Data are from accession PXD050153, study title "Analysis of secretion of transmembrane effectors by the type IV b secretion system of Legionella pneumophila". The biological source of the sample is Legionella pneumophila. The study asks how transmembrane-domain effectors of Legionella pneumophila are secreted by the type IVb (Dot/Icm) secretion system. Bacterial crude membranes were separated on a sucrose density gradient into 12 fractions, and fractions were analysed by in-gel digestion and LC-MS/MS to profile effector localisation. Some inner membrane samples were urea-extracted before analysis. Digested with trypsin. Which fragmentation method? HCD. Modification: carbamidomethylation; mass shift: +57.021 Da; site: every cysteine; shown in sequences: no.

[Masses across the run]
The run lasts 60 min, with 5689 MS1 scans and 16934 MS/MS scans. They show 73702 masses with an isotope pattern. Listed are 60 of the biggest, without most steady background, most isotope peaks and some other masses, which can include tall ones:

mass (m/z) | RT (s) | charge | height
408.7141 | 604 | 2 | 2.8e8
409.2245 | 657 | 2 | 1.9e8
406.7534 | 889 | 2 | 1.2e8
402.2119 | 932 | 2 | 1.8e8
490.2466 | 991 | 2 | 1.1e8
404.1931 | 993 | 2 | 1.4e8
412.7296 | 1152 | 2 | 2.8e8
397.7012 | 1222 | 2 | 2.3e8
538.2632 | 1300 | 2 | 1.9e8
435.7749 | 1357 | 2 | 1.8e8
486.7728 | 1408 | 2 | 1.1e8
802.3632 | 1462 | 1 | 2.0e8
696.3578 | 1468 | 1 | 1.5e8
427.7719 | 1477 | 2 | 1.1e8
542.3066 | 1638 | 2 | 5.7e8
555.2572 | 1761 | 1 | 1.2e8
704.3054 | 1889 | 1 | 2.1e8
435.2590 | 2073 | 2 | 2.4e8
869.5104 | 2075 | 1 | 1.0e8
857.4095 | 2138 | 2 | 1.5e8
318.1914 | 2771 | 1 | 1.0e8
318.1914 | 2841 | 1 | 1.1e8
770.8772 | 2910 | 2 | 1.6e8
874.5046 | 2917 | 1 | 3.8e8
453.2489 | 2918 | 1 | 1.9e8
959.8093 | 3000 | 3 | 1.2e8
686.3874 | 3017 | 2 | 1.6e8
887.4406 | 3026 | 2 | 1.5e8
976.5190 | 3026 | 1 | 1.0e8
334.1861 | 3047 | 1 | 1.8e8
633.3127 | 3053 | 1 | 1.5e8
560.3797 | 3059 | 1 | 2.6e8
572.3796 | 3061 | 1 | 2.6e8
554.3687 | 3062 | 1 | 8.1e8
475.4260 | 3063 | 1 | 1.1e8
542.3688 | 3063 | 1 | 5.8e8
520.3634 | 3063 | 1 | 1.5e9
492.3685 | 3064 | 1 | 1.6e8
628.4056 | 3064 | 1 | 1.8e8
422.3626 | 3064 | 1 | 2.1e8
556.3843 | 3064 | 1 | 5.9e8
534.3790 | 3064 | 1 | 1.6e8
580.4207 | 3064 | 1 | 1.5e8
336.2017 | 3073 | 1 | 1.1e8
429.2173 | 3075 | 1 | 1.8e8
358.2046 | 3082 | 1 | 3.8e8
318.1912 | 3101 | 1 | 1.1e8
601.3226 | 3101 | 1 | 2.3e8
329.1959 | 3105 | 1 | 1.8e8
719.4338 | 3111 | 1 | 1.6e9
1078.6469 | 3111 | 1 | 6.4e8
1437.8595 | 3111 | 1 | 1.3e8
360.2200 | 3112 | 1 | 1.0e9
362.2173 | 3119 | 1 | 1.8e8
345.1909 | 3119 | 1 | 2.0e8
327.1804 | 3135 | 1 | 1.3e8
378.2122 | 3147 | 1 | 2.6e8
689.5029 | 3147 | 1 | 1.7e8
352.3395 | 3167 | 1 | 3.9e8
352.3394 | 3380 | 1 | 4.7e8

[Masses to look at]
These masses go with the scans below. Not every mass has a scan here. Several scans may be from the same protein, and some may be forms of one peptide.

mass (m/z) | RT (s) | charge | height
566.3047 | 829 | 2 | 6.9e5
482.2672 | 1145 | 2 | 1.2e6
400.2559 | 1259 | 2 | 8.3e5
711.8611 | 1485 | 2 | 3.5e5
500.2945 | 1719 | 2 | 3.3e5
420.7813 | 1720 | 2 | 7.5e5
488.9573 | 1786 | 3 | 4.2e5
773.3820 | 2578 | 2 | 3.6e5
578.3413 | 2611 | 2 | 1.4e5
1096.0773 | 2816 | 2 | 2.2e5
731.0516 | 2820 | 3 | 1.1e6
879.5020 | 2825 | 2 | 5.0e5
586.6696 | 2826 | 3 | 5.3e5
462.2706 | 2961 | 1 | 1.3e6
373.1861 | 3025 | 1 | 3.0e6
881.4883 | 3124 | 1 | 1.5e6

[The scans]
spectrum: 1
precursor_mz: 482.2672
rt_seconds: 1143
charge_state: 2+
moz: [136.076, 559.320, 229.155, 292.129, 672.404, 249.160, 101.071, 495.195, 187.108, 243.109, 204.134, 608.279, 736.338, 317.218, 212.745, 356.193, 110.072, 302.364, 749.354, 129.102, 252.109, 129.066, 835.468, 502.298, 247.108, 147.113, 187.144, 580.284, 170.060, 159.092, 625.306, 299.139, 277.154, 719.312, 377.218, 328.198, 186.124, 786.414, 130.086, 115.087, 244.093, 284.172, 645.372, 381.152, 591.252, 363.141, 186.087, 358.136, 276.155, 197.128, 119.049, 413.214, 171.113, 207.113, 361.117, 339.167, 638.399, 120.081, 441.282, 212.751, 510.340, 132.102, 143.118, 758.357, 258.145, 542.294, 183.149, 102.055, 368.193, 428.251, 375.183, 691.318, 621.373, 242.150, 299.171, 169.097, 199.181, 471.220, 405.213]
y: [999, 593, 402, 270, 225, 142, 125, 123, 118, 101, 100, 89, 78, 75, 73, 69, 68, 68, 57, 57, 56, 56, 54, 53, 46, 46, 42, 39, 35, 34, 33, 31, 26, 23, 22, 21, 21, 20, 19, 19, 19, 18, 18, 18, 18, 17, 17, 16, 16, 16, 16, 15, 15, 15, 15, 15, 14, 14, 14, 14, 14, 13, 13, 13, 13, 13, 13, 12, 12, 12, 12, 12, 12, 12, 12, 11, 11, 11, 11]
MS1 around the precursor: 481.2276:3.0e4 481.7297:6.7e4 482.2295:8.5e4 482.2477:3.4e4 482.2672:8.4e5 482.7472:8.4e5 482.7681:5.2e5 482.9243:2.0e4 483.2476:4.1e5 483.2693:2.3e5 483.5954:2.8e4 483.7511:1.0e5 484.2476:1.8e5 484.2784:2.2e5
Top hit: GAYLGGQIGK 99%
Protein: Glycine zipper 2TM domain-containing protein (C3928_04420, A0A2S6F1K9)
Annotation: {"136.08": "imm(Y)", "559.32": "y6+", "292.13": "b3+", "672.40": "y7+", "249.16": "int(YL-CO)", "101.07": "a2+", "187.11": "y2-NH3+", "243.11": "int(GGQ)", "204.13": "y2+", "317.22": "y3+", "356.19": "int(LGGQ)", "129.10": "y1-H2O+", "129.07": "b2+", "835.47": "y8+", "502.30": "y5+", "147.11": "y1+", "277.15": "int(YL)", "377.22": "a4+", "186.12": "y2-H2O+", "130.09": "y1-NH3+", "186.09": "int(GQ)", "171.11": "int(LG)", "143.12": "int(LG-CO)", "542.29": "y6-NH3+", "428.25": "y4-NH3+", "242.15": "int(QI)", "299.17": "int(GQI)", "405.21": "b4+"}

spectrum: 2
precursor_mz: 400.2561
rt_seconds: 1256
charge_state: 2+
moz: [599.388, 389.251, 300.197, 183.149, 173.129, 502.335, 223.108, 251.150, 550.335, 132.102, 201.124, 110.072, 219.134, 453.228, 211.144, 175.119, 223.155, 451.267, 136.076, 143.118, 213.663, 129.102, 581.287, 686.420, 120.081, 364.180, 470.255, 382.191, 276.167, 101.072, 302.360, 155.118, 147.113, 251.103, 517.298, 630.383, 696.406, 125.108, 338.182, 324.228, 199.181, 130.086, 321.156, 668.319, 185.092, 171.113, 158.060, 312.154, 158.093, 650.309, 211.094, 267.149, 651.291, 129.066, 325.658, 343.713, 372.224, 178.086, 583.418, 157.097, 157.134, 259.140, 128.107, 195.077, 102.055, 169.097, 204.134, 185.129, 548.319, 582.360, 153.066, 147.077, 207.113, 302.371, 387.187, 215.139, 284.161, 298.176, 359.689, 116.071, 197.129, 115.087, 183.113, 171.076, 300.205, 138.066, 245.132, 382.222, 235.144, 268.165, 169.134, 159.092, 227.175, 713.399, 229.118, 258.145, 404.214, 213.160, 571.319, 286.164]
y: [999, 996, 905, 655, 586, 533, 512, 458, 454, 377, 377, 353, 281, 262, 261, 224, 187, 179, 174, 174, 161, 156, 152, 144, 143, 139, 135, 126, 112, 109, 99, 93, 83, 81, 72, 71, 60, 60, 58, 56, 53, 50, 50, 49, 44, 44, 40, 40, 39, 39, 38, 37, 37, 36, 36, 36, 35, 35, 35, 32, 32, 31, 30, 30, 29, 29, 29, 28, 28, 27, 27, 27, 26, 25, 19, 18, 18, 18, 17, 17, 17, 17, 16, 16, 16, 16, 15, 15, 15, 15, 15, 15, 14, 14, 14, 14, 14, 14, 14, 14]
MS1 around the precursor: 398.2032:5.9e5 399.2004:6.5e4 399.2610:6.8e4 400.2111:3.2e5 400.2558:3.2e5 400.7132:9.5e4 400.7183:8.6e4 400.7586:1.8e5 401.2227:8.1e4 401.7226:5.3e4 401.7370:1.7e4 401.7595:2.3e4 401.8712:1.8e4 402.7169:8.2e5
Top hit: LSPIITR 99%
Protein: DNA topoisomerase 4 subunit A (parC, Q5ZRA3)
Annotation: {"599.39": "y5+", "389.25": "y3+", "300.20": "y5++", "183.15": "int(PI-CO)", "173.13": "a2+", "502.34": "y4+", "201.12": "b2+", "211.14": "int(PI)", "175.12": "y1+", "686.42": "y6+", "276.17": "y2+", "324.23": "int(PII)", "199.18": "int(II-CO)", "185.09": "int(SP)", "158.09": "y1-NH3+", "343.71": "y6++", "372.22": "y3-NH3+", "157.10": "int(SP-CO)", "259.14": "y2-NH3+", "582.36": "y5-NH3+", "215.14": "int(IT)", "298.18": "b3+", "197.13": "int(IT-H2O)", "183.11": "b2-H2O+", "227.18": "int(II)"}

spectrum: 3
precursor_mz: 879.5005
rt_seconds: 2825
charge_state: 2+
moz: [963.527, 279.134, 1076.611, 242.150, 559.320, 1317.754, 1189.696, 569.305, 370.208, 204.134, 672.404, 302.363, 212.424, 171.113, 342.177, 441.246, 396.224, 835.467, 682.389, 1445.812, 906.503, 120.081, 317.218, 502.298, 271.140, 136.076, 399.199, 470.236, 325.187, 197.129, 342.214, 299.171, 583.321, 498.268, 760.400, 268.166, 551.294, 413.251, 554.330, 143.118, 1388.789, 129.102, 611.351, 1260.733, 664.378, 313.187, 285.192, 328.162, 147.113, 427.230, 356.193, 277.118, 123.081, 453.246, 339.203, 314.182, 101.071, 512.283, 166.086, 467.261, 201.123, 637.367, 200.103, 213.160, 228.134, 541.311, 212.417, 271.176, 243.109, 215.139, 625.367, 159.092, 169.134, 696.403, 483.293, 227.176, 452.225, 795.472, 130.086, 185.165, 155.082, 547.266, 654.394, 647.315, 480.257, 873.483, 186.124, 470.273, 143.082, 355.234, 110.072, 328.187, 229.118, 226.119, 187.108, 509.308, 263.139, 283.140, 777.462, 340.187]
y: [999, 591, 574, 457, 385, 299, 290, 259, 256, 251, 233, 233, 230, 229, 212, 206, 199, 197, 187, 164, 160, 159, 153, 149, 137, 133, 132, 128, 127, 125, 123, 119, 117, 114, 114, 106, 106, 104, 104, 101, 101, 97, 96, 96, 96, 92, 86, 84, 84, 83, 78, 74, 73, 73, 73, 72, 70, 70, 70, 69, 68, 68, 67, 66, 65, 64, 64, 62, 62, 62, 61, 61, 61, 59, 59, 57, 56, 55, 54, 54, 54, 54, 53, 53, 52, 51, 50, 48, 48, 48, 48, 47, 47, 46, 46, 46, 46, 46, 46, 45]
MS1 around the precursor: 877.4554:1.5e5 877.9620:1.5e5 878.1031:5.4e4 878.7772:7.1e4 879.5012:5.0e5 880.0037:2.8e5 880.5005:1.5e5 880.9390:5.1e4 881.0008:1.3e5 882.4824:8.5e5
Relative to scan 1, this peptide measures about 794.47 Da heavier. Shared peaks include that scan's y1+, y2+, y3+, y5+, y6+, y7+ and y8+.
Top hit: VAAAGAGALLGAYLGGQIGK 99%
Protein: Glycine zipper 2TM domain-containing protein (C3928_04420, A0A2S6F1K9)
Annotation: {"963.53": "y10+", "1076.61": "y11+", "242.15": "b3+", "559.32": "y6+", "1317.75": "y14+", "1189.70": "y12+", "569.31": "b8+", "370.21": "b5+", "204.13": "y2+", "672.40": "y7+", "171.11": "b2+", "441.25": "b6+", "835.47": "y8+", "682.39": "b9+", "1445.81": "y16+", "906.50": "y9+", "317.22": "y3+", "502.30": "y5+", "271.14": "int(AAAG)", "136.08": "imm(Y)", "342.21": "a5+", "299.17": "int(GQI)", "498.27": "b7+", "551.29": "b8-H2O+", "413.25": "a6+", "143.12": "a2+", "1388.79": "y15+", "129.10": "y1-H2O+", "1260.73": "y13+", "664.38": "b9-H2O+", "313.19": "b4+", "285.19": "a4+", "147.11": "y1+", "356.19": "int(LGGQ)", "101.07": "imm(Q)", "200.10": "int(AAG)", "228.13": "int(LGG)", "541.31": "a8+", "243.11": "int(GGQ)", "227.18": "int(LL)", "795.47": "b10+", "130.09": "y1-NH3+", "654.39": "a9+", "480.26": "b7-H2O+", "186.12": "y2-H2O+", "470.27": "a7+", "143.08": "int(AA)", "355.23": "int(GALL)", "187.11": "y2-NH3+", "777.46": "b10-H2O+"}

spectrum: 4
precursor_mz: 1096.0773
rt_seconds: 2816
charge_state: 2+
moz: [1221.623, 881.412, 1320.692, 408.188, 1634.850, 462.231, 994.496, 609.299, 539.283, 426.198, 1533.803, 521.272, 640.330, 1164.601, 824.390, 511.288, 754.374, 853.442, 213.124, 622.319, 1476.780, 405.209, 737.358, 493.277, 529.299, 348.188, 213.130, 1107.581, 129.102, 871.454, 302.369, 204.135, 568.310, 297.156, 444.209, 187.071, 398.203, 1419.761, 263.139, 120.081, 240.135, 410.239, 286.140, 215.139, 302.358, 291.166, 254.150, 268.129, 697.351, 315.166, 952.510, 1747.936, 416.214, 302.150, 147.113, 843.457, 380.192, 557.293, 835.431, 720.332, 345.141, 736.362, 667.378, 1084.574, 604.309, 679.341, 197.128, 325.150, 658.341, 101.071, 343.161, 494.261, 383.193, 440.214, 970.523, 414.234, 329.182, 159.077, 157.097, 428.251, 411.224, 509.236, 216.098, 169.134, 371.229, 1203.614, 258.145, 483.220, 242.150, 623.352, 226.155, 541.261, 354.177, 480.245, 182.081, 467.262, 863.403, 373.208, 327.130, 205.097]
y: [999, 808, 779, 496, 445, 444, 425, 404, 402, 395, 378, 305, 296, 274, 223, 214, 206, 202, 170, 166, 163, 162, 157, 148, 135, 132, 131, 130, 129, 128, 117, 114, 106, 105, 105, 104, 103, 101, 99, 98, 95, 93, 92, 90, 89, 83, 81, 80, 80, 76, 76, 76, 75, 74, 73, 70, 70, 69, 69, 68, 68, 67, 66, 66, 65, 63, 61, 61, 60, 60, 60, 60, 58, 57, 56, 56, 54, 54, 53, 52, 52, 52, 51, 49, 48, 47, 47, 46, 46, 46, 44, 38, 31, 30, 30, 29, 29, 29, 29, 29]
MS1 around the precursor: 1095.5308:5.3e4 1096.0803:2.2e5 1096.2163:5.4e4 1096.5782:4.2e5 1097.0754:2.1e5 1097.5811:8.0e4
Top hit: EGVGTITGGVVGGLLGSQFGGGSGK 99%
Protein: Glycine zipper 2TM domain-containing protein (C3928_04420, A0A2S6F1K9)
Annotation: {"1221.62": "y14+", "881.41": "y10+", "1320.69": "y15+", "1634.85": "y19+", "462.23": "y6+", "994.50": "y11+", "609.30": "y7+", "539.28": "b6-H2O+", "426.20": "b5-H2O+", "1533.80": "y18+", "640.33": "b7-H2O+", "1164.60": "y13+", "824.39": "y9+", "754.37": "b9-H2O+", "853.44": "b10-H2O+", "1476.78": "y17+", "405.21": "y5+", "737.36": "y8+", "529.30": "a6+", "348.19": "y4+", "1107.58": "y12+", "129.10": "y1-H2O+", "871.45": "b10+", "204.14": "y2+", "444.21": "b5+", "187.07": "b2+", "1419.76": "y16+", "120.08": "imm(F)", "286.14": "b3+", "215.14": "int(TI)", "291.17": "y3+", "268.13": "b3-H2O+", "697.35": "b8-H2O+", "315.17": "a4+", "952.51": "b11-H2O+", "1747.94": "y20+", "416.21": "a5+", "147.11": "y1+", "843.46": "a10+", "557.29": "b6+", "720.33": "y8-NH3+", "197.13": "int(TI-H2O)", "325.15": "b4-H2O+", "658.34": "b7+", "101.07": "imm(Q)", "343.16": "b4+", "970.52": "b11+", "329.18": "int(ITGG)", "159.08": "a2+", "157.10": "int(GV)", "216.10": "int(SQ)", "371.23": "int(VGTI)", "1203.61": "y14-H2O+", "258.15": "a3+", "863.40": "y10-H2O+", "373.21": "int(GTIT)", "205.10": "int(FG)"}

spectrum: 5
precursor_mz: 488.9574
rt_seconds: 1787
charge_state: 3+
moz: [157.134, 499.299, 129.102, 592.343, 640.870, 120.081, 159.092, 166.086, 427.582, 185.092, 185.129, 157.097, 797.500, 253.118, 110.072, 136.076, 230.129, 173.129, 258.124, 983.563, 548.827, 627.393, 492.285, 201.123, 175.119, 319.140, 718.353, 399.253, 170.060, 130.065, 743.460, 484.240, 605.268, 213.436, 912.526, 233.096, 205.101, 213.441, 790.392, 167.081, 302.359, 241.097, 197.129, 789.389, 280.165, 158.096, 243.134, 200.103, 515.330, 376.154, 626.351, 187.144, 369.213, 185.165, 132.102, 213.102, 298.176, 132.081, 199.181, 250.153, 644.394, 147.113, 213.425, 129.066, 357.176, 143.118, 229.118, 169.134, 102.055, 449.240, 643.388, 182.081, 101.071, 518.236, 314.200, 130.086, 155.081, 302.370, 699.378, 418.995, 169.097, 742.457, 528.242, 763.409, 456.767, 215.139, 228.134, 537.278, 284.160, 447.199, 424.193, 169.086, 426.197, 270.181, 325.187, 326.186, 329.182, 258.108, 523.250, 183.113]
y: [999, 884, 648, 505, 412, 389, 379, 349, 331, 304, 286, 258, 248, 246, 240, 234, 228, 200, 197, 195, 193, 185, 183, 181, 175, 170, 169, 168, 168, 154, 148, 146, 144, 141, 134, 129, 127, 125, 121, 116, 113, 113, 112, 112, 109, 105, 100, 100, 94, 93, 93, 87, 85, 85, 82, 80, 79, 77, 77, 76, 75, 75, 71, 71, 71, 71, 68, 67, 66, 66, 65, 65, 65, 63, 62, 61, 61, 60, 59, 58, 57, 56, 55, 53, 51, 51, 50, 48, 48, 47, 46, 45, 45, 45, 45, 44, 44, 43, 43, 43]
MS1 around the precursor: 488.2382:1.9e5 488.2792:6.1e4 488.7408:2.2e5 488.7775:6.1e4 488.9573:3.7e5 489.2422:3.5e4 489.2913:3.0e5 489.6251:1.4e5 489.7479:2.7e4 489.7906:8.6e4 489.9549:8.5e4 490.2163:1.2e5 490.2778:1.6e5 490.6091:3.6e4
Top hit: ALPSIADGLKPVQR 99%
Protein: DNA topoisomerase 4 subunit A (parC, Q5ZRA3)
Annotation: {"157.13": "a2+", "499.30": "y4+", "592.34": "y11++", "640.87": "y12++", "427.58": "y12+++", "185.13": "b2+", "797.50": "y7+", "983.56": "y9+", "548.83": "y10++", "627.39": "y5+", "492.29": "y9++", "175.12": "y1+", "399.25": "y7++", "484.24": "int(PSIAD)", "912.53": "y8+", "280.17": "int(LPS-H2O)", "369.21": "b4+", "298.18": "int(LPS)", "250.15": "y4++", "357.18": "int(IADG)", "101.07": "imm(Q)", "314.20": "y5++", "456.77": "y8++", "325.19": "int(PVQ)"}

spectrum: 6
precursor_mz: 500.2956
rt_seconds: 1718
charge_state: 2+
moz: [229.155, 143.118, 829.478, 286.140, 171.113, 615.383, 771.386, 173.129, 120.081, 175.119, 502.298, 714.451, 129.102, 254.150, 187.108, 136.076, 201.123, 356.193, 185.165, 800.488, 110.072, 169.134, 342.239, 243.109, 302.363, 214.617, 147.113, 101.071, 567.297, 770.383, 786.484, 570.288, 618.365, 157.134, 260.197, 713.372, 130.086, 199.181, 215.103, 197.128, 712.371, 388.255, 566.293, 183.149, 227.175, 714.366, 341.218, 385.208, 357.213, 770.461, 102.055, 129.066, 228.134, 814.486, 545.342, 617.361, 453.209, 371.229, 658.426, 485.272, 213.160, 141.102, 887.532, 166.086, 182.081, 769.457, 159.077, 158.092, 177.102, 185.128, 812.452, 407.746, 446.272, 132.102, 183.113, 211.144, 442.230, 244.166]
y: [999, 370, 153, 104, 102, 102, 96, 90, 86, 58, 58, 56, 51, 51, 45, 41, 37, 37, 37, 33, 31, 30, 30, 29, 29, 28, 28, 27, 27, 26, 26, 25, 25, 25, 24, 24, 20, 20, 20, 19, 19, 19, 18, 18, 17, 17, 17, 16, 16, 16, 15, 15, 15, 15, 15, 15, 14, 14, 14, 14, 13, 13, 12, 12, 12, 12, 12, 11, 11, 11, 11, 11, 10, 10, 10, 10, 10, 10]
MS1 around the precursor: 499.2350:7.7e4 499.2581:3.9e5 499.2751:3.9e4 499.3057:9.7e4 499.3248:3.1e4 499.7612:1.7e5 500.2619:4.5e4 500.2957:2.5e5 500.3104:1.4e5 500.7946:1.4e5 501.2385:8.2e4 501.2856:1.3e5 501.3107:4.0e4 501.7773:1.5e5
Top hit: GIDVINQIK 99%
Protein: Ribonucleoside-diphosphate reductase subunit beta (C3928_08920, A0A2S6EYE2)
Annotation: {"143.12": "a2+", "829.48": "y7+", "286.14": "b3+", "171.11": "b2+", "615.38": "y5+", "502.30": "y4+", "714.45": "y6+", "129.10": "y1-H2O+", "356.19": "int(INQ)", "147.11": "y1+", "101.07": "imm(Q)", "260.20": "y2+", "130.09": "y1-NH3+", "388.26": "y3+", "385.21": "b4+", "357.21": "a4+", "371.23": "y3-NH3+", "485.27": "y4-NH3+", "812.45": "y7-NH3+", "442.23": "int(DVIN)"}

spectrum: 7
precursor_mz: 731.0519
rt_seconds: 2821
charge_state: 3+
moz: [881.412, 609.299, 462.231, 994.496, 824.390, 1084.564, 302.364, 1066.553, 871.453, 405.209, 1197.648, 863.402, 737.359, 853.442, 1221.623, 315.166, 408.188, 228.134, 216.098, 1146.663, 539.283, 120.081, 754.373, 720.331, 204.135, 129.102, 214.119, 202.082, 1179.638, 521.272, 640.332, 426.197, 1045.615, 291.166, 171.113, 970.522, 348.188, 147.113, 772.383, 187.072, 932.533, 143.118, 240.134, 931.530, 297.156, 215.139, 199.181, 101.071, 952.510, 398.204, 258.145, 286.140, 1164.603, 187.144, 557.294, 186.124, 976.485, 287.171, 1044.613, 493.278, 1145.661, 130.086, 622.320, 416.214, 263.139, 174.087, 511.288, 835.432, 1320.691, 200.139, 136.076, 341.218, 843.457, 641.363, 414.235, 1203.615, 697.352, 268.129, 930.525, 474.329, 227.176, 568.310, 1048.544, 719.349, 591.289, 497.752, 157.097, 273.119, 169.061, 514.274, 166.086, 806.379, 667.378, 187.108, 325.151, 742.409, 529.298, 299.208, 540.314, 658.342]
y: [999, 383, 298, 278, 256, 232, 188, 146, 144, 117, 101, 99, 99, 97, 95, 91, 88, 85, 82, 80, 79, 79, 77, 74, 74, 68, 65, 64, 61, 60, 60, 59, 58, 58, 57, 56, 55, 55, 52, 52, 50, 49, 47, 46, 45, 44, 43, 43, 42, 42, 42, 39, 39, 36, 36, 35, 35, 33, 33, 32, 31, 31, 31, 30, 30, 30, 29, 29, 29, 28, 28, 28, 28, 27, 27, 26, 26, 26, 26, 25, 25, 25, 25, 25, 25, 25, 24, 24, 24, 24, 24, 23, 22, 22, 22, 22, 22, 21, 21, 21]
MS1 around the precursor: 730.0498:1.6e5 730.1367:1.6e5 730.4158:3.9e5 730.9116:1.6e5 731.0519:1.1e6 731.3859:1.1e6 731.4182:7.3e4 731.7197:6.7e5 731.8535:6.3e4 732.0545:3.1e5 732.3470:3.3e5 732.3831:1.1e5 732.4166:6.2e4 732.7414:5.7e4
The same neutral mass as scan 4, at another charge and at about the same time. Recurring here: that scan's y7+, y8+, y9+, y10+, y11+, y13+, y14+ and y15+.
Top hit: EGVGTITGGVVGGLLGSQFGGGSGK 99%
Protein: Glycine zipper 2TM domain-containing protein (C3928_04420, A0A2S6F1K9)
Annotation: {"881.41": "y10+", "609.30": "y7+", "462.23": "y6+", "994.50": "y11+", "824.39": "y9+", "1084.56": "b13+", "1066.55": "b13-H2O+", "871.45": "b10+", "405.21": "y5+", "1197.65": "b14+", "863.40": "y10-H2O+", "737.36": "y8+", "853.44": "b10-H2O+", "1221.62": "y14+", "315.17": "int(GVGT)", "228.13": "int(GGL)", "216.10": "int(SQ)", "539.28": "b6-H2O+", "120.08": "imm(F)", "754.37": "b9-H2O+", "720.33": "y8-NH3+", "204.14": "y2+", "129.10": "y1-H2O+", "214.12": "int(GVG)", "202.08": "int(GGS)", "1179.64": "b14-H2O+", "640.33": "b7-H2O+", "426.20": "b5-H2O+", "291.17": "y3+", "171.11": "int(GL)", "970.52": "b11+", "348.19": "y4+", "147.11": "y1+", "772.38": "b9+", "187.07": "b2+", "143.12": "int(GL-CO)", "215.14": "int(TI)", "199.18": "int(LL-CO)", "101.07": "imm(Q)", "952.51": "b11-H2O+", "258.15": "a3+", "286.14": "b3+", "1164.60": "y13+", "187.14": "int(TI-CO)", "557.29": "b6+", "186.12": "y2-H2O+", "976.49": "y11-H2O+", "130.09": "y1-NH3+", "1320.69": "y15+", "341.22": "int(GGLL)", "843.46": "a10+", "1203.62": "y14-H2O+", "697.35": "b8-H2O+", "268.13": "b3-H2O+", "227.18": "int(LL)", "719.35": "y8-H2O+", "591.29": "y7-H2O+", "497.75": "y11++", "157.10": "int(GV)", "273.12": "int(GSQ)", "169.06": "b2-H2O+", "166.09": "y4-NH3++", "806.38": "y9-H2O+", "187.11": "y2-NH3+", "325.15": "b4-H2O+", "529.30": "a6+", "658.34": "b7+"}

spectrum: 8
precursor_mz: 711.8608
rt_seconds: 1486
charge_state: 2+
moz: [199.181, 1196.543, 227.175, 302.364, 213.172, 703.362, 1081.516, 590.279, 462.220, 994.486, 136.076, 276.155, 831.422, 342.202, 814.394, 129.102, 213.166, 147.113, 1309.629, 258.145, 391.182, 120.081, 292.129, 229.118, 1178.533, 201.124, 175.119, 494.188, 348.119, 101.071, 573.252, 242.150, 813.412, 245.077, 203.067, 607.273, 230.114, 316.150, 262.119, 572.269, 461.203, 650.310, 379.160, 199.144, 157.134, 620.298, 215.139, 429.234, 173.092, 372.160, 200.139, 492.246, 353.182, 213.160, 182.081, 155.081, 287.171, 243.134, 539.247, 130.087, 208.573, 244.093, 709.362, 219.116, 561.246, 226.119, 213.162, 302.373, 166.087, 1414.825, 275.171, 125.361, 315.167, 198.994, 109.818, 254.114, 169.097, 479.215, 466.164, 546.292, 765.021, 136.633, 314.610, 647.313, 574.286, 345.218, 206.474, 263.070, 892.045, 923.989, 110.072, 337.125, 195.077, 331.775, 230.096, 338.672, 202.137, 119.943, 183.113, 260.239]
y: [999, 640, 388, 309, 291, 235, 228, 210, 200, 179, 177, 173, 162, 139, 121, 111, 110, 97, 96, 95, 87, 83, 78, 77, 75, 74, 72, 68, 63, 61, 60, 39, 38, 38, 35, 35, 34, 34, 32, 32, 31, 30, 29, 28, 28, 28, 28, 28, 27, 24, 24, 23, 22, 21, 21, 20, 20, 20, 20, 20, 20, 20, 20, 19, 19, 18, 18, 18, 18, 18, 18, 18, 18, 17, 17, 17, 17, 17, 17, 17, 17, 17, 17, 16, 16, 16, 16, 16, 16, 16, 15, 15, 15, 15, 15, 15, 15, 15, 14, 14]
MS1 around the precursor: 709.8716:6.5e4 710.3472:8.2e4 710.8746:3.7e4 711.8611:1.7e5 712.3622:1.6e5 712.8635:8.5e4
Top hit: ILDSYQLQADEK 99%
Protein: Dot/Icm T4SS effector Lem24 (lem24, A0A131MW79)
Annotation: {"199.18": "a2+", "1196.54": "y10+", "227.18": "b2+", "703.36": "y6+", "1081.52": "y9+", "590.28": "y5+", "462.22": "y4+", "994.49": "y8+", "136.08": "imm(Y)", "276.16": "y2+", "831.42": "y7+", "342.20": "b3+", "814.39": "y7-NH3+", "129.10": "y1-H2O+", "147.11": "y1+", "1309.63": "y11+", "258.15": "y2-H2O+", "391.18": "y3+", "292.13": "int(YQ)", "229.12": "int(LD)", "1178.53": "y10-H2O+", "201.12": "int(LD-CO)", "494.19": "int(DSYQ)", "101.07": "imm(Q)", "573.25": "y5-NH3+", "242.15": "int(QL)", "813.41": "y7-H2O+", "245.08": "int(DE)", "203.07": "int(DS)", "316.15": "int(LDS)", "572.27": "y5-H2O+", "379.16": "int(SYQ)", "429.23": "b4+", "492.25": "int(SYQL)", "130.09": "y1-NH3+", "479.22": "int(LDSY)", "574.29": "b5-H2O+"}

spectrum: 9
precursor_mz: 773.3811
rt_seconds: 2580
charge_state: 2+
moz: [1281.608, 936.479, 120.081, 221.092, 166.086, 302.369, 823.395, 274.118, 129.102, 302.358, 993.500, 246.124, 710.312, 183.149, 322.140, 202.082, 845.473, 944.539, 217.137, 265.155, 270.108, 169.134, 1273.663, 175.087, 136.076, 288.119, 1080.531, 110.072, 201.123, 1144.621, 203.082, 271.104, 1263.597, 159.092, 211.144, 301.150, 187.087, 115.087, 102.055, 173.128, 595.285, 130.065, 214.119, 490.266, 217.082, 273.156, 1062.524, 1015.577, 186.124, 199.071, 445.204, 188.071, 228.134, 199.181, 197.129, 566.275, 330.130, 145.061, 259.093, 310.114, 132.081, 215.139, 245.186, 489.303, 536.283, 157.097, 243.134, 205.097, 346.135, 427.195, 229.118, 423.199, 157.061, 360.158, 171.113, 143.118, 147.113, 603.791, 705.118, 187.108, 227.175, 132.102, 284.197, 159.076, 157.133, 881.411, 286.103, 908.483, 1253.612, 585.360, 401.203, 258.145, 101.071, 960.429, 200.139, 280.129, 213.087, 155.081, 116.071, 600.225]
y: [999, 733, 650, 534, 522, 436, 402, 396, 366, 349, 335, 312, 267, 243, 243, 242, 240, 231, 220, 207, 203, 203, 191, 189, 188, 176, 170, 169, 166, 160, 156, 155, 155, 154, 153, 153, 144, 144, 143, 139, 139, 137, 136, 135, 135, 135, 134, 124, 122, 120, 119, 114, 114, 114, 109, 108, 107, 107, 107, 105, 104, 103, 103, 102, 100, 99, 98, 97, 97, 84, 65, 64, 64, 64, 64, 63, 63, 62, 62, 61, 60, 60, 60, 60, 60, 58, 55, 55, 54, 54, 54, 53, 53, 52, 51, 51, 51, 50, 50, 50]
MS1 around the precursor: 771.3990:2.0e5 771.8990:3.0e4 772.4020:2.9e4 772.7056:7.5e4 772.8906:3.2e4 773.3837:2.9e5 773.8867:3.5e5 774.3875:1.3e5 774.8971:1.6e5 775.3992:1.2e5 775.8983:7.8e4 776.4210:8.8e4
Top hit: DTAIGHDLLGSSGGVF 99%
Protein: Flagellar M-ring protein (fliF, A0A128VFM1)
Annotation: {"1281.61": "b14+", "936.48": "b9+", "120.08": "imm(F)", "166.09": "y1+", "823.40": "b8+", "993.50": "b10+", "710.31": "b7+", "202.08": "int(SGG)", "265.16": "y2+", "270.11": "b3-H2O+", "288.12": "b3+", "1080.53": "b11+", "110.07": "imm(H)", "1263.60": "b14-H2O+", "301.15": "int(SGGV)", "595.29": "b6+", "214.12": "int(GGV)", "217.08": "b2+", "1062.52": "b11-H2O+", "199.07": "b2-H2O+", "310.11": "int(GHD)", "423.20": "int(IGHD)", "603.79": "b13-H2O++", "284.20": "int(LLG)", "908.48": "a9+", "1253.61": "a14+", "401.20": "b4+", "258.15": "int(LGS)"}

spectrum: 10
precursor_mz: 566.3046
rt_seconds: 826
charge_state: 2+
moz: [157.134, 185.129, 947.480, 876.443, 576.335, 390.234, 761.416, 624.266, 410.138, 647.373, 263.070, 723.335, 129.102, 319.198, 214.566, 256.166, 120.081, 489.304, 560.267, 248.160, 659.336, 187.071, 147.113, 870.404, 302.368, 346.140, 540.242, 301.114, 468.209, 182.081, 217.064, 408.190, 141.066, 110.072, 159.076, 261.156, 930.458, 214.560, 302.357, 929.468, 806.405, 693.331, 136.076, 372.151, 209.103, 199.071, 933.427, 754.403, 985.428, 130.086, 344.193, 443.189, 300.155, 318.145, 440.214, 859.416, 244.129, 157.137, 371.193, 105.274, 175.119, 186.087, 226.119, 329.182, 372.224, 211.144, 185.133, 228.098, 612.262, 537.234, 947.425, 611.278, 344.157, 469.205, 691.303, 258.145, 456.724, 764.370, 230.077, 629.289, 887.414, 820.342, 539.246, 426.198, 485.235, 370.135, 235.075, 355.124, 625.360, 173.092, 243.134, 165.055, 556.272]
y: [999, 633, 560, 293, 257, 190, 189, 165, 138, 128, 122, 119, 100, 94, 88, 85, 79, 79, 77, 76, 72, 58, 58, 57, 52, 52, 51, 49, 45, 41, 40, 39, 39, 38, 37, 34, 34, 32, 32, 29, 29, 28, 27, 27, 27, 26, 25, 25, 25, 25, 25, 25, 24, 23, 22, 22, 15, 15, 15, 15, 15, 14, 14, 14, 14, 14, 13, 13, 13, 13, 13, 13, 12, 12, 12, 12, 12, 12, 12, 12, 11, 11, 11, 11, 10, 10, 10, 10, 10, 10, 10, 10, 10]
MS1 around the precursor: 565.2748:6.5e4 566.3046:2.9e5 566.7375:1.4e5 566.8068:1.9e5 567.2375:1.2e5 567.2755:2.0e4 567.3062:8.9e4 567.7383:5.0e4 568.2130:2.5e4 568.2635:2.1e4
Top hit: ALADNASVAATK 99%
Protein: Flagellar M-ring protein (fliF, A0A128VFM1)
Annotation: {"157.13": "a2+", "185.13": "b2+", "947.48": "y10+", "876.44": "y9+", "576.34": "y6+", "390.23": "y4+", "761.42": "y8+", "647.37": "y7+", "129.10": "y1-H2O+", "319.20": "y3+", "256.17": "b3+", "489.30": "y5+", "248.16": "y2+", "187.07": "int(AD)", "147.11": "y1+", "301.11": "int(ADN)", "468.21": "b5-NH3+", "141.07": "int(AS-H2O)", "159.08": "int(AS)", "930.46": "y10-NH3+", "929.47": "y10-H2O+", "372.15": "int(ADNA)", "130.09": "y1-NH3+", "300.16": "int(LAD)", "859.42": "y9-NH3+", "244.13": "int(AAT)", "371.19": "b4+", "186.09": "int(NA)", "226.12": "int(AAT-H2O)", "329.18": "int(ASVA)", "372.22": "y4-H2O+", "258.15": "int(ASV)", "230.08": "int(DN)", "539.25": "b6-NH3+", "485.24": "b5+", "173.09": "int(AT)", "556.27": "b6+"}

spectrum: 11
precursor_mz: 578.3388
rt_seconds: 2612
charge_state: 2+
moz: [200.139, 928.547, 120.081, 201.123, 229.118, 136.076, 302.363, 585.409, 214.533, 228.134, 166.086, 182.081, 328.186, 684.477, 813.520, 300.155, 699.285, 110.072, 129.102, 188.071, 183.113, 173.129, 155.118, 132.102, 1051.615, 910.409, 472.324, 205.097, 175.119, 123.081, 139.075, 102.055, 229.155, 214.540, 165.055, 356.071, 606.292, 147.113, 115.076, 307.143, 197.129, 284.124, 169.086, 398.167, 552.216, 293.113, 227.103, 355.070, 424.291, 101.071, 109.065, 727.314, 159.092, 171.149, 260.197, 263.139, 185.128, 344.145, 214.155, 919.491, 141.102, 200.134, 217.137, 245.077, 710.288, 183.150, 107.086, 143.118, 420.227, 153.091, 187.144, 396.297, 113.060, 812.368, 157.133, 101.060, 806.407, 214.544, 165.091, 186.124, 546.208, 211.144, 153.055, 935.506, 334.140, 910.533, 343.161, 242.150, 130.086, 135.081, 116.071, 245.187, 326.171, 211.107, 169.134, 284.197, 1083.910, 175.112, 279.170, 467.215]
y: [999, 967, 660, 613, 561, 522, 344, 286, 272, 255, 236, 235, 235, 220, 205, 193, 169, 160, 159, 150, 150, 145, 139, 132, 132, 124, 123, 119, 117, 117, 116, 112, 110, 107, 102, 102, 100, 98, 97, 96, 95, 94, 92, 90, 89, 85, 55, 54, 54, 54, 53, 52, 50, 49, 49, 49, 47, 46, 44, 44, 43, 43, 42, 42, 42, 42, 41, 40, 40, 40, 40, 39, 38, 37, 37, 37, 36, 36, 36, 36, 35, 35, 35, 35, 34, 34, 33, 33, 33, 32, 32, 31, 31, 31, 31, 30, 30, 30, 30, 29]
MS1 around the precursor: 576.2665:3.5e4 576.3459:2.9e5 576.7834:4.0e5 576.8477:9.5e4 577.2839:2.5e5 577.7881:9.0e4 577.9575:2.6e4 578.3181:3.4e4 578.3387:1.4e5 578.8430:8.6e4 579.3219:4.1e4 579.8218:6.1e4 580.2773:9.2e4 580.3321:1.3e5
Top hit: NIDEVIAIIR 99%
Protein: DNA topoisomerase 4 subunit A (parC, Q5ZRA3)
Annotation: {"200.14": "a2+", "928.55": "y8+", "585.41": "y5+", "228.13": "b2+", "684.48": "y6+", "813.52": "y7+", "472.32": "y4+", "175.12": "y1+", "102.06": "imm(E)", "344.15": "int(DEV)", "910.53": "y8-H2O+", "343.16": "b3+", "211.11": "b2-NH3+", "284.20": "int(VIA)"}

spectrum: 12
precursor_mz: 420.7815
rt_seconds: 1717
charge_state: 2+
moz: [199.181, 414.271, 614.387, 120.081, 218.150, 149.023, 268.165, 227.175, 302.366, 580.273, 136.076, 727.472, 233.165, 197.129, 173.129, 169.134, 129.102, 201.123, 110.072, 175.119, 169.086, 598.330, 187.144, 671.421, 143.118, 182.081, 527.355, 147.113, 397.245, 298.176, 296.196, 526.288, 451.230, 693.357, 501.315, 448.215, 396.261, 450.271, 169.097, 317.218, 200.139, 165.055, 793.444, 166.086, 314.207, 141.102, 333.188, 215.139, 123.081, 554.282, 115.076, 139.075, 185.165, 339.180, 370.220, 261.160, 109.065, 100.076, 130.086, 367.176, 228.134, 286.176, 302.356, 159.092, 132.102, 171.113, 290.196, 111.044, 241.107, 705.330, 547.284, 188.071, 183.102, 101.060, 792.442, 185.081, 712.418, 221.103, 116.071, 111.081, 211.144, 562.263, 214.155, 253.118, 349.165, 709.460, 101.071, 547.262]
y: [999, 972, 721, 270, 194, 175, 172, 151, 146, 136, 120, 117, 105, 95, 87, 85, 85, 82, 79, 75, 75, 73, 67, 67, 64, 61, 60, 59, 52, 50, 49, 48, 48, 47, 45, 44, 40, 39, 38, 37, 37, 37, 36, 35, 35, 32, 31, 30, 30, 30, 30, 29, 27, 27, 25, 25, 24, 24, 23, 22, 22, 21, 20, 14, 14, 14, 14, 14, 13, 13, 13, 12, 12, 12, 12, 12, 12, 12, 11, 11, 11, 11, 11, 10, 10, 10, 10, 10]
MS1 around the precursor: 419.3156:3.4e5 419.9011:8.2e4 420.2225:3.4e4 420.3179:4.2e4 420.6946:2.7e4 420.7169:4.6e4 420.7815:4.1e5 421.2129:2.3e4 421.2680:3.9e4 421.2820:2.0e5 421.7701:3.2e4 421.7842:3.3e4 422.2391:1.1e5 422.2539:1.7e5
Top hit: LISIPVAK 99%
Protein: DNA topoisomerase 4 subunit A (parC, Q5ZRA3)
Annotation: {"199.18": "a2+", "414.27": "y4+", "614.39": "y6+", "218.15": "y2+", "268.17": "int(PVA)", "227.18": "b2+", "727.47": "y7+", "197.13": "int(PV)", "169.13": "int(PV-CO)", "129.10": "y1-H2O+", "201.12": "y2-NH3+", "143.12": "int(VA-CO)", "527.36": "y5+", "147.11": "y1+", "397.25": "y4-NH3+", "298.18": "int(SIP)", "296.20": "b3-H2O+", "396.26": "y4-H2O+", "317.22": "y3+", "200.14": "y2-H2O+", "314.21": "b3+", "130.09": "y1-NH3+", "171.11": "int(VA)", "211.14": "int(IP)", "709.46": "y7-H2O+"}

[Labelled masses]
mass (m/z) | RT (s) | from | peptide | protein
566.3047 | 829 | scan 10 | ALADNASVAATK | fliF
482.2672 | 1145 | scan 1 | GAYLGGQIGK | Glycine zipper 2TM domain-containing protein (A0A2S6F1K9)
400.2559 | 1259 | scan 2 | LSPIITR | parC
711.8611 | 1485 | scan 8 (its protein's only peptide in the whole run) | ILDSYQLQADEK | lem24 (rests on one peptide)
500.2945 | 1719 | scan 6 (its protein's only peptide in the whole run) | GIDVINQIK | Ribonucleoside-diphosphate reductase subunit beta (A0A2S6EYE2) (rests on one peptide)
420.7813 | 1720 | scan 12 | LISIPVAK | parC
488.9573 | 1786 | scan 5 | ALPSIADGLKPVQR | parC
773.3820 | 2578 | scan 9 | DTAIGHDLLGSSGGVF | fliF
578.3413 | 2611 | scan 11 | NIDEVIAIIR | parC
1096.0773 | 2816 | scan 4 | EGVGTITGGVVGGLLGSQFGGGSGK | Glycine zipper 2TM domain-containing protein (A0A2S6F1K9)
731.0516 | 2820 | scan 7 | EGVGTITGGVVGGLLGSQFGGGSGK | Glycine zipper 2TM domain-containing protein (A0A2S6F1K9)
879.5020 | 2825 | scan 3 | VAAAGAGALLGAYLGGQIGK | Glycine zipper 2TM domain-containing protein (A0A2S6F1K9)
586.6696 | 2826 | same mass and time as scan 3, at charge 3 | VAAAGAGALLGAYLGGQIGK | Glycine zipper 2TM domain-containing protein (A0A2S6F1K9)
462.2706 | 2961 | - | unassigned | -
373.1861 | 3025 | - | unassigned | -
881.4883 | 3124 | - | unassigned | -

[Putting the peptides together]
- Scans 1, 3, 4 and 7: 3 peptides of Glycine zipper 2TM domain-containing protein (C3928_04420, A0A2S6F1K9). These scans cover residues 24-68 of its 149 residues.
- Scans 2, 5, 11 and 12: 4 peptides of DNA topoisomerase 4 subunit A (parC, Q5ZRA3). These scans cover residues 36-49, 391-400, 483-489 and 678-685 of its 751 residues.
- Scans 9 and 10: 2 peptides of Flagellar M-ring protein (fliF, A0A128VFM1). These scans cover residues 2-13 and 105-120 of its 544 residues.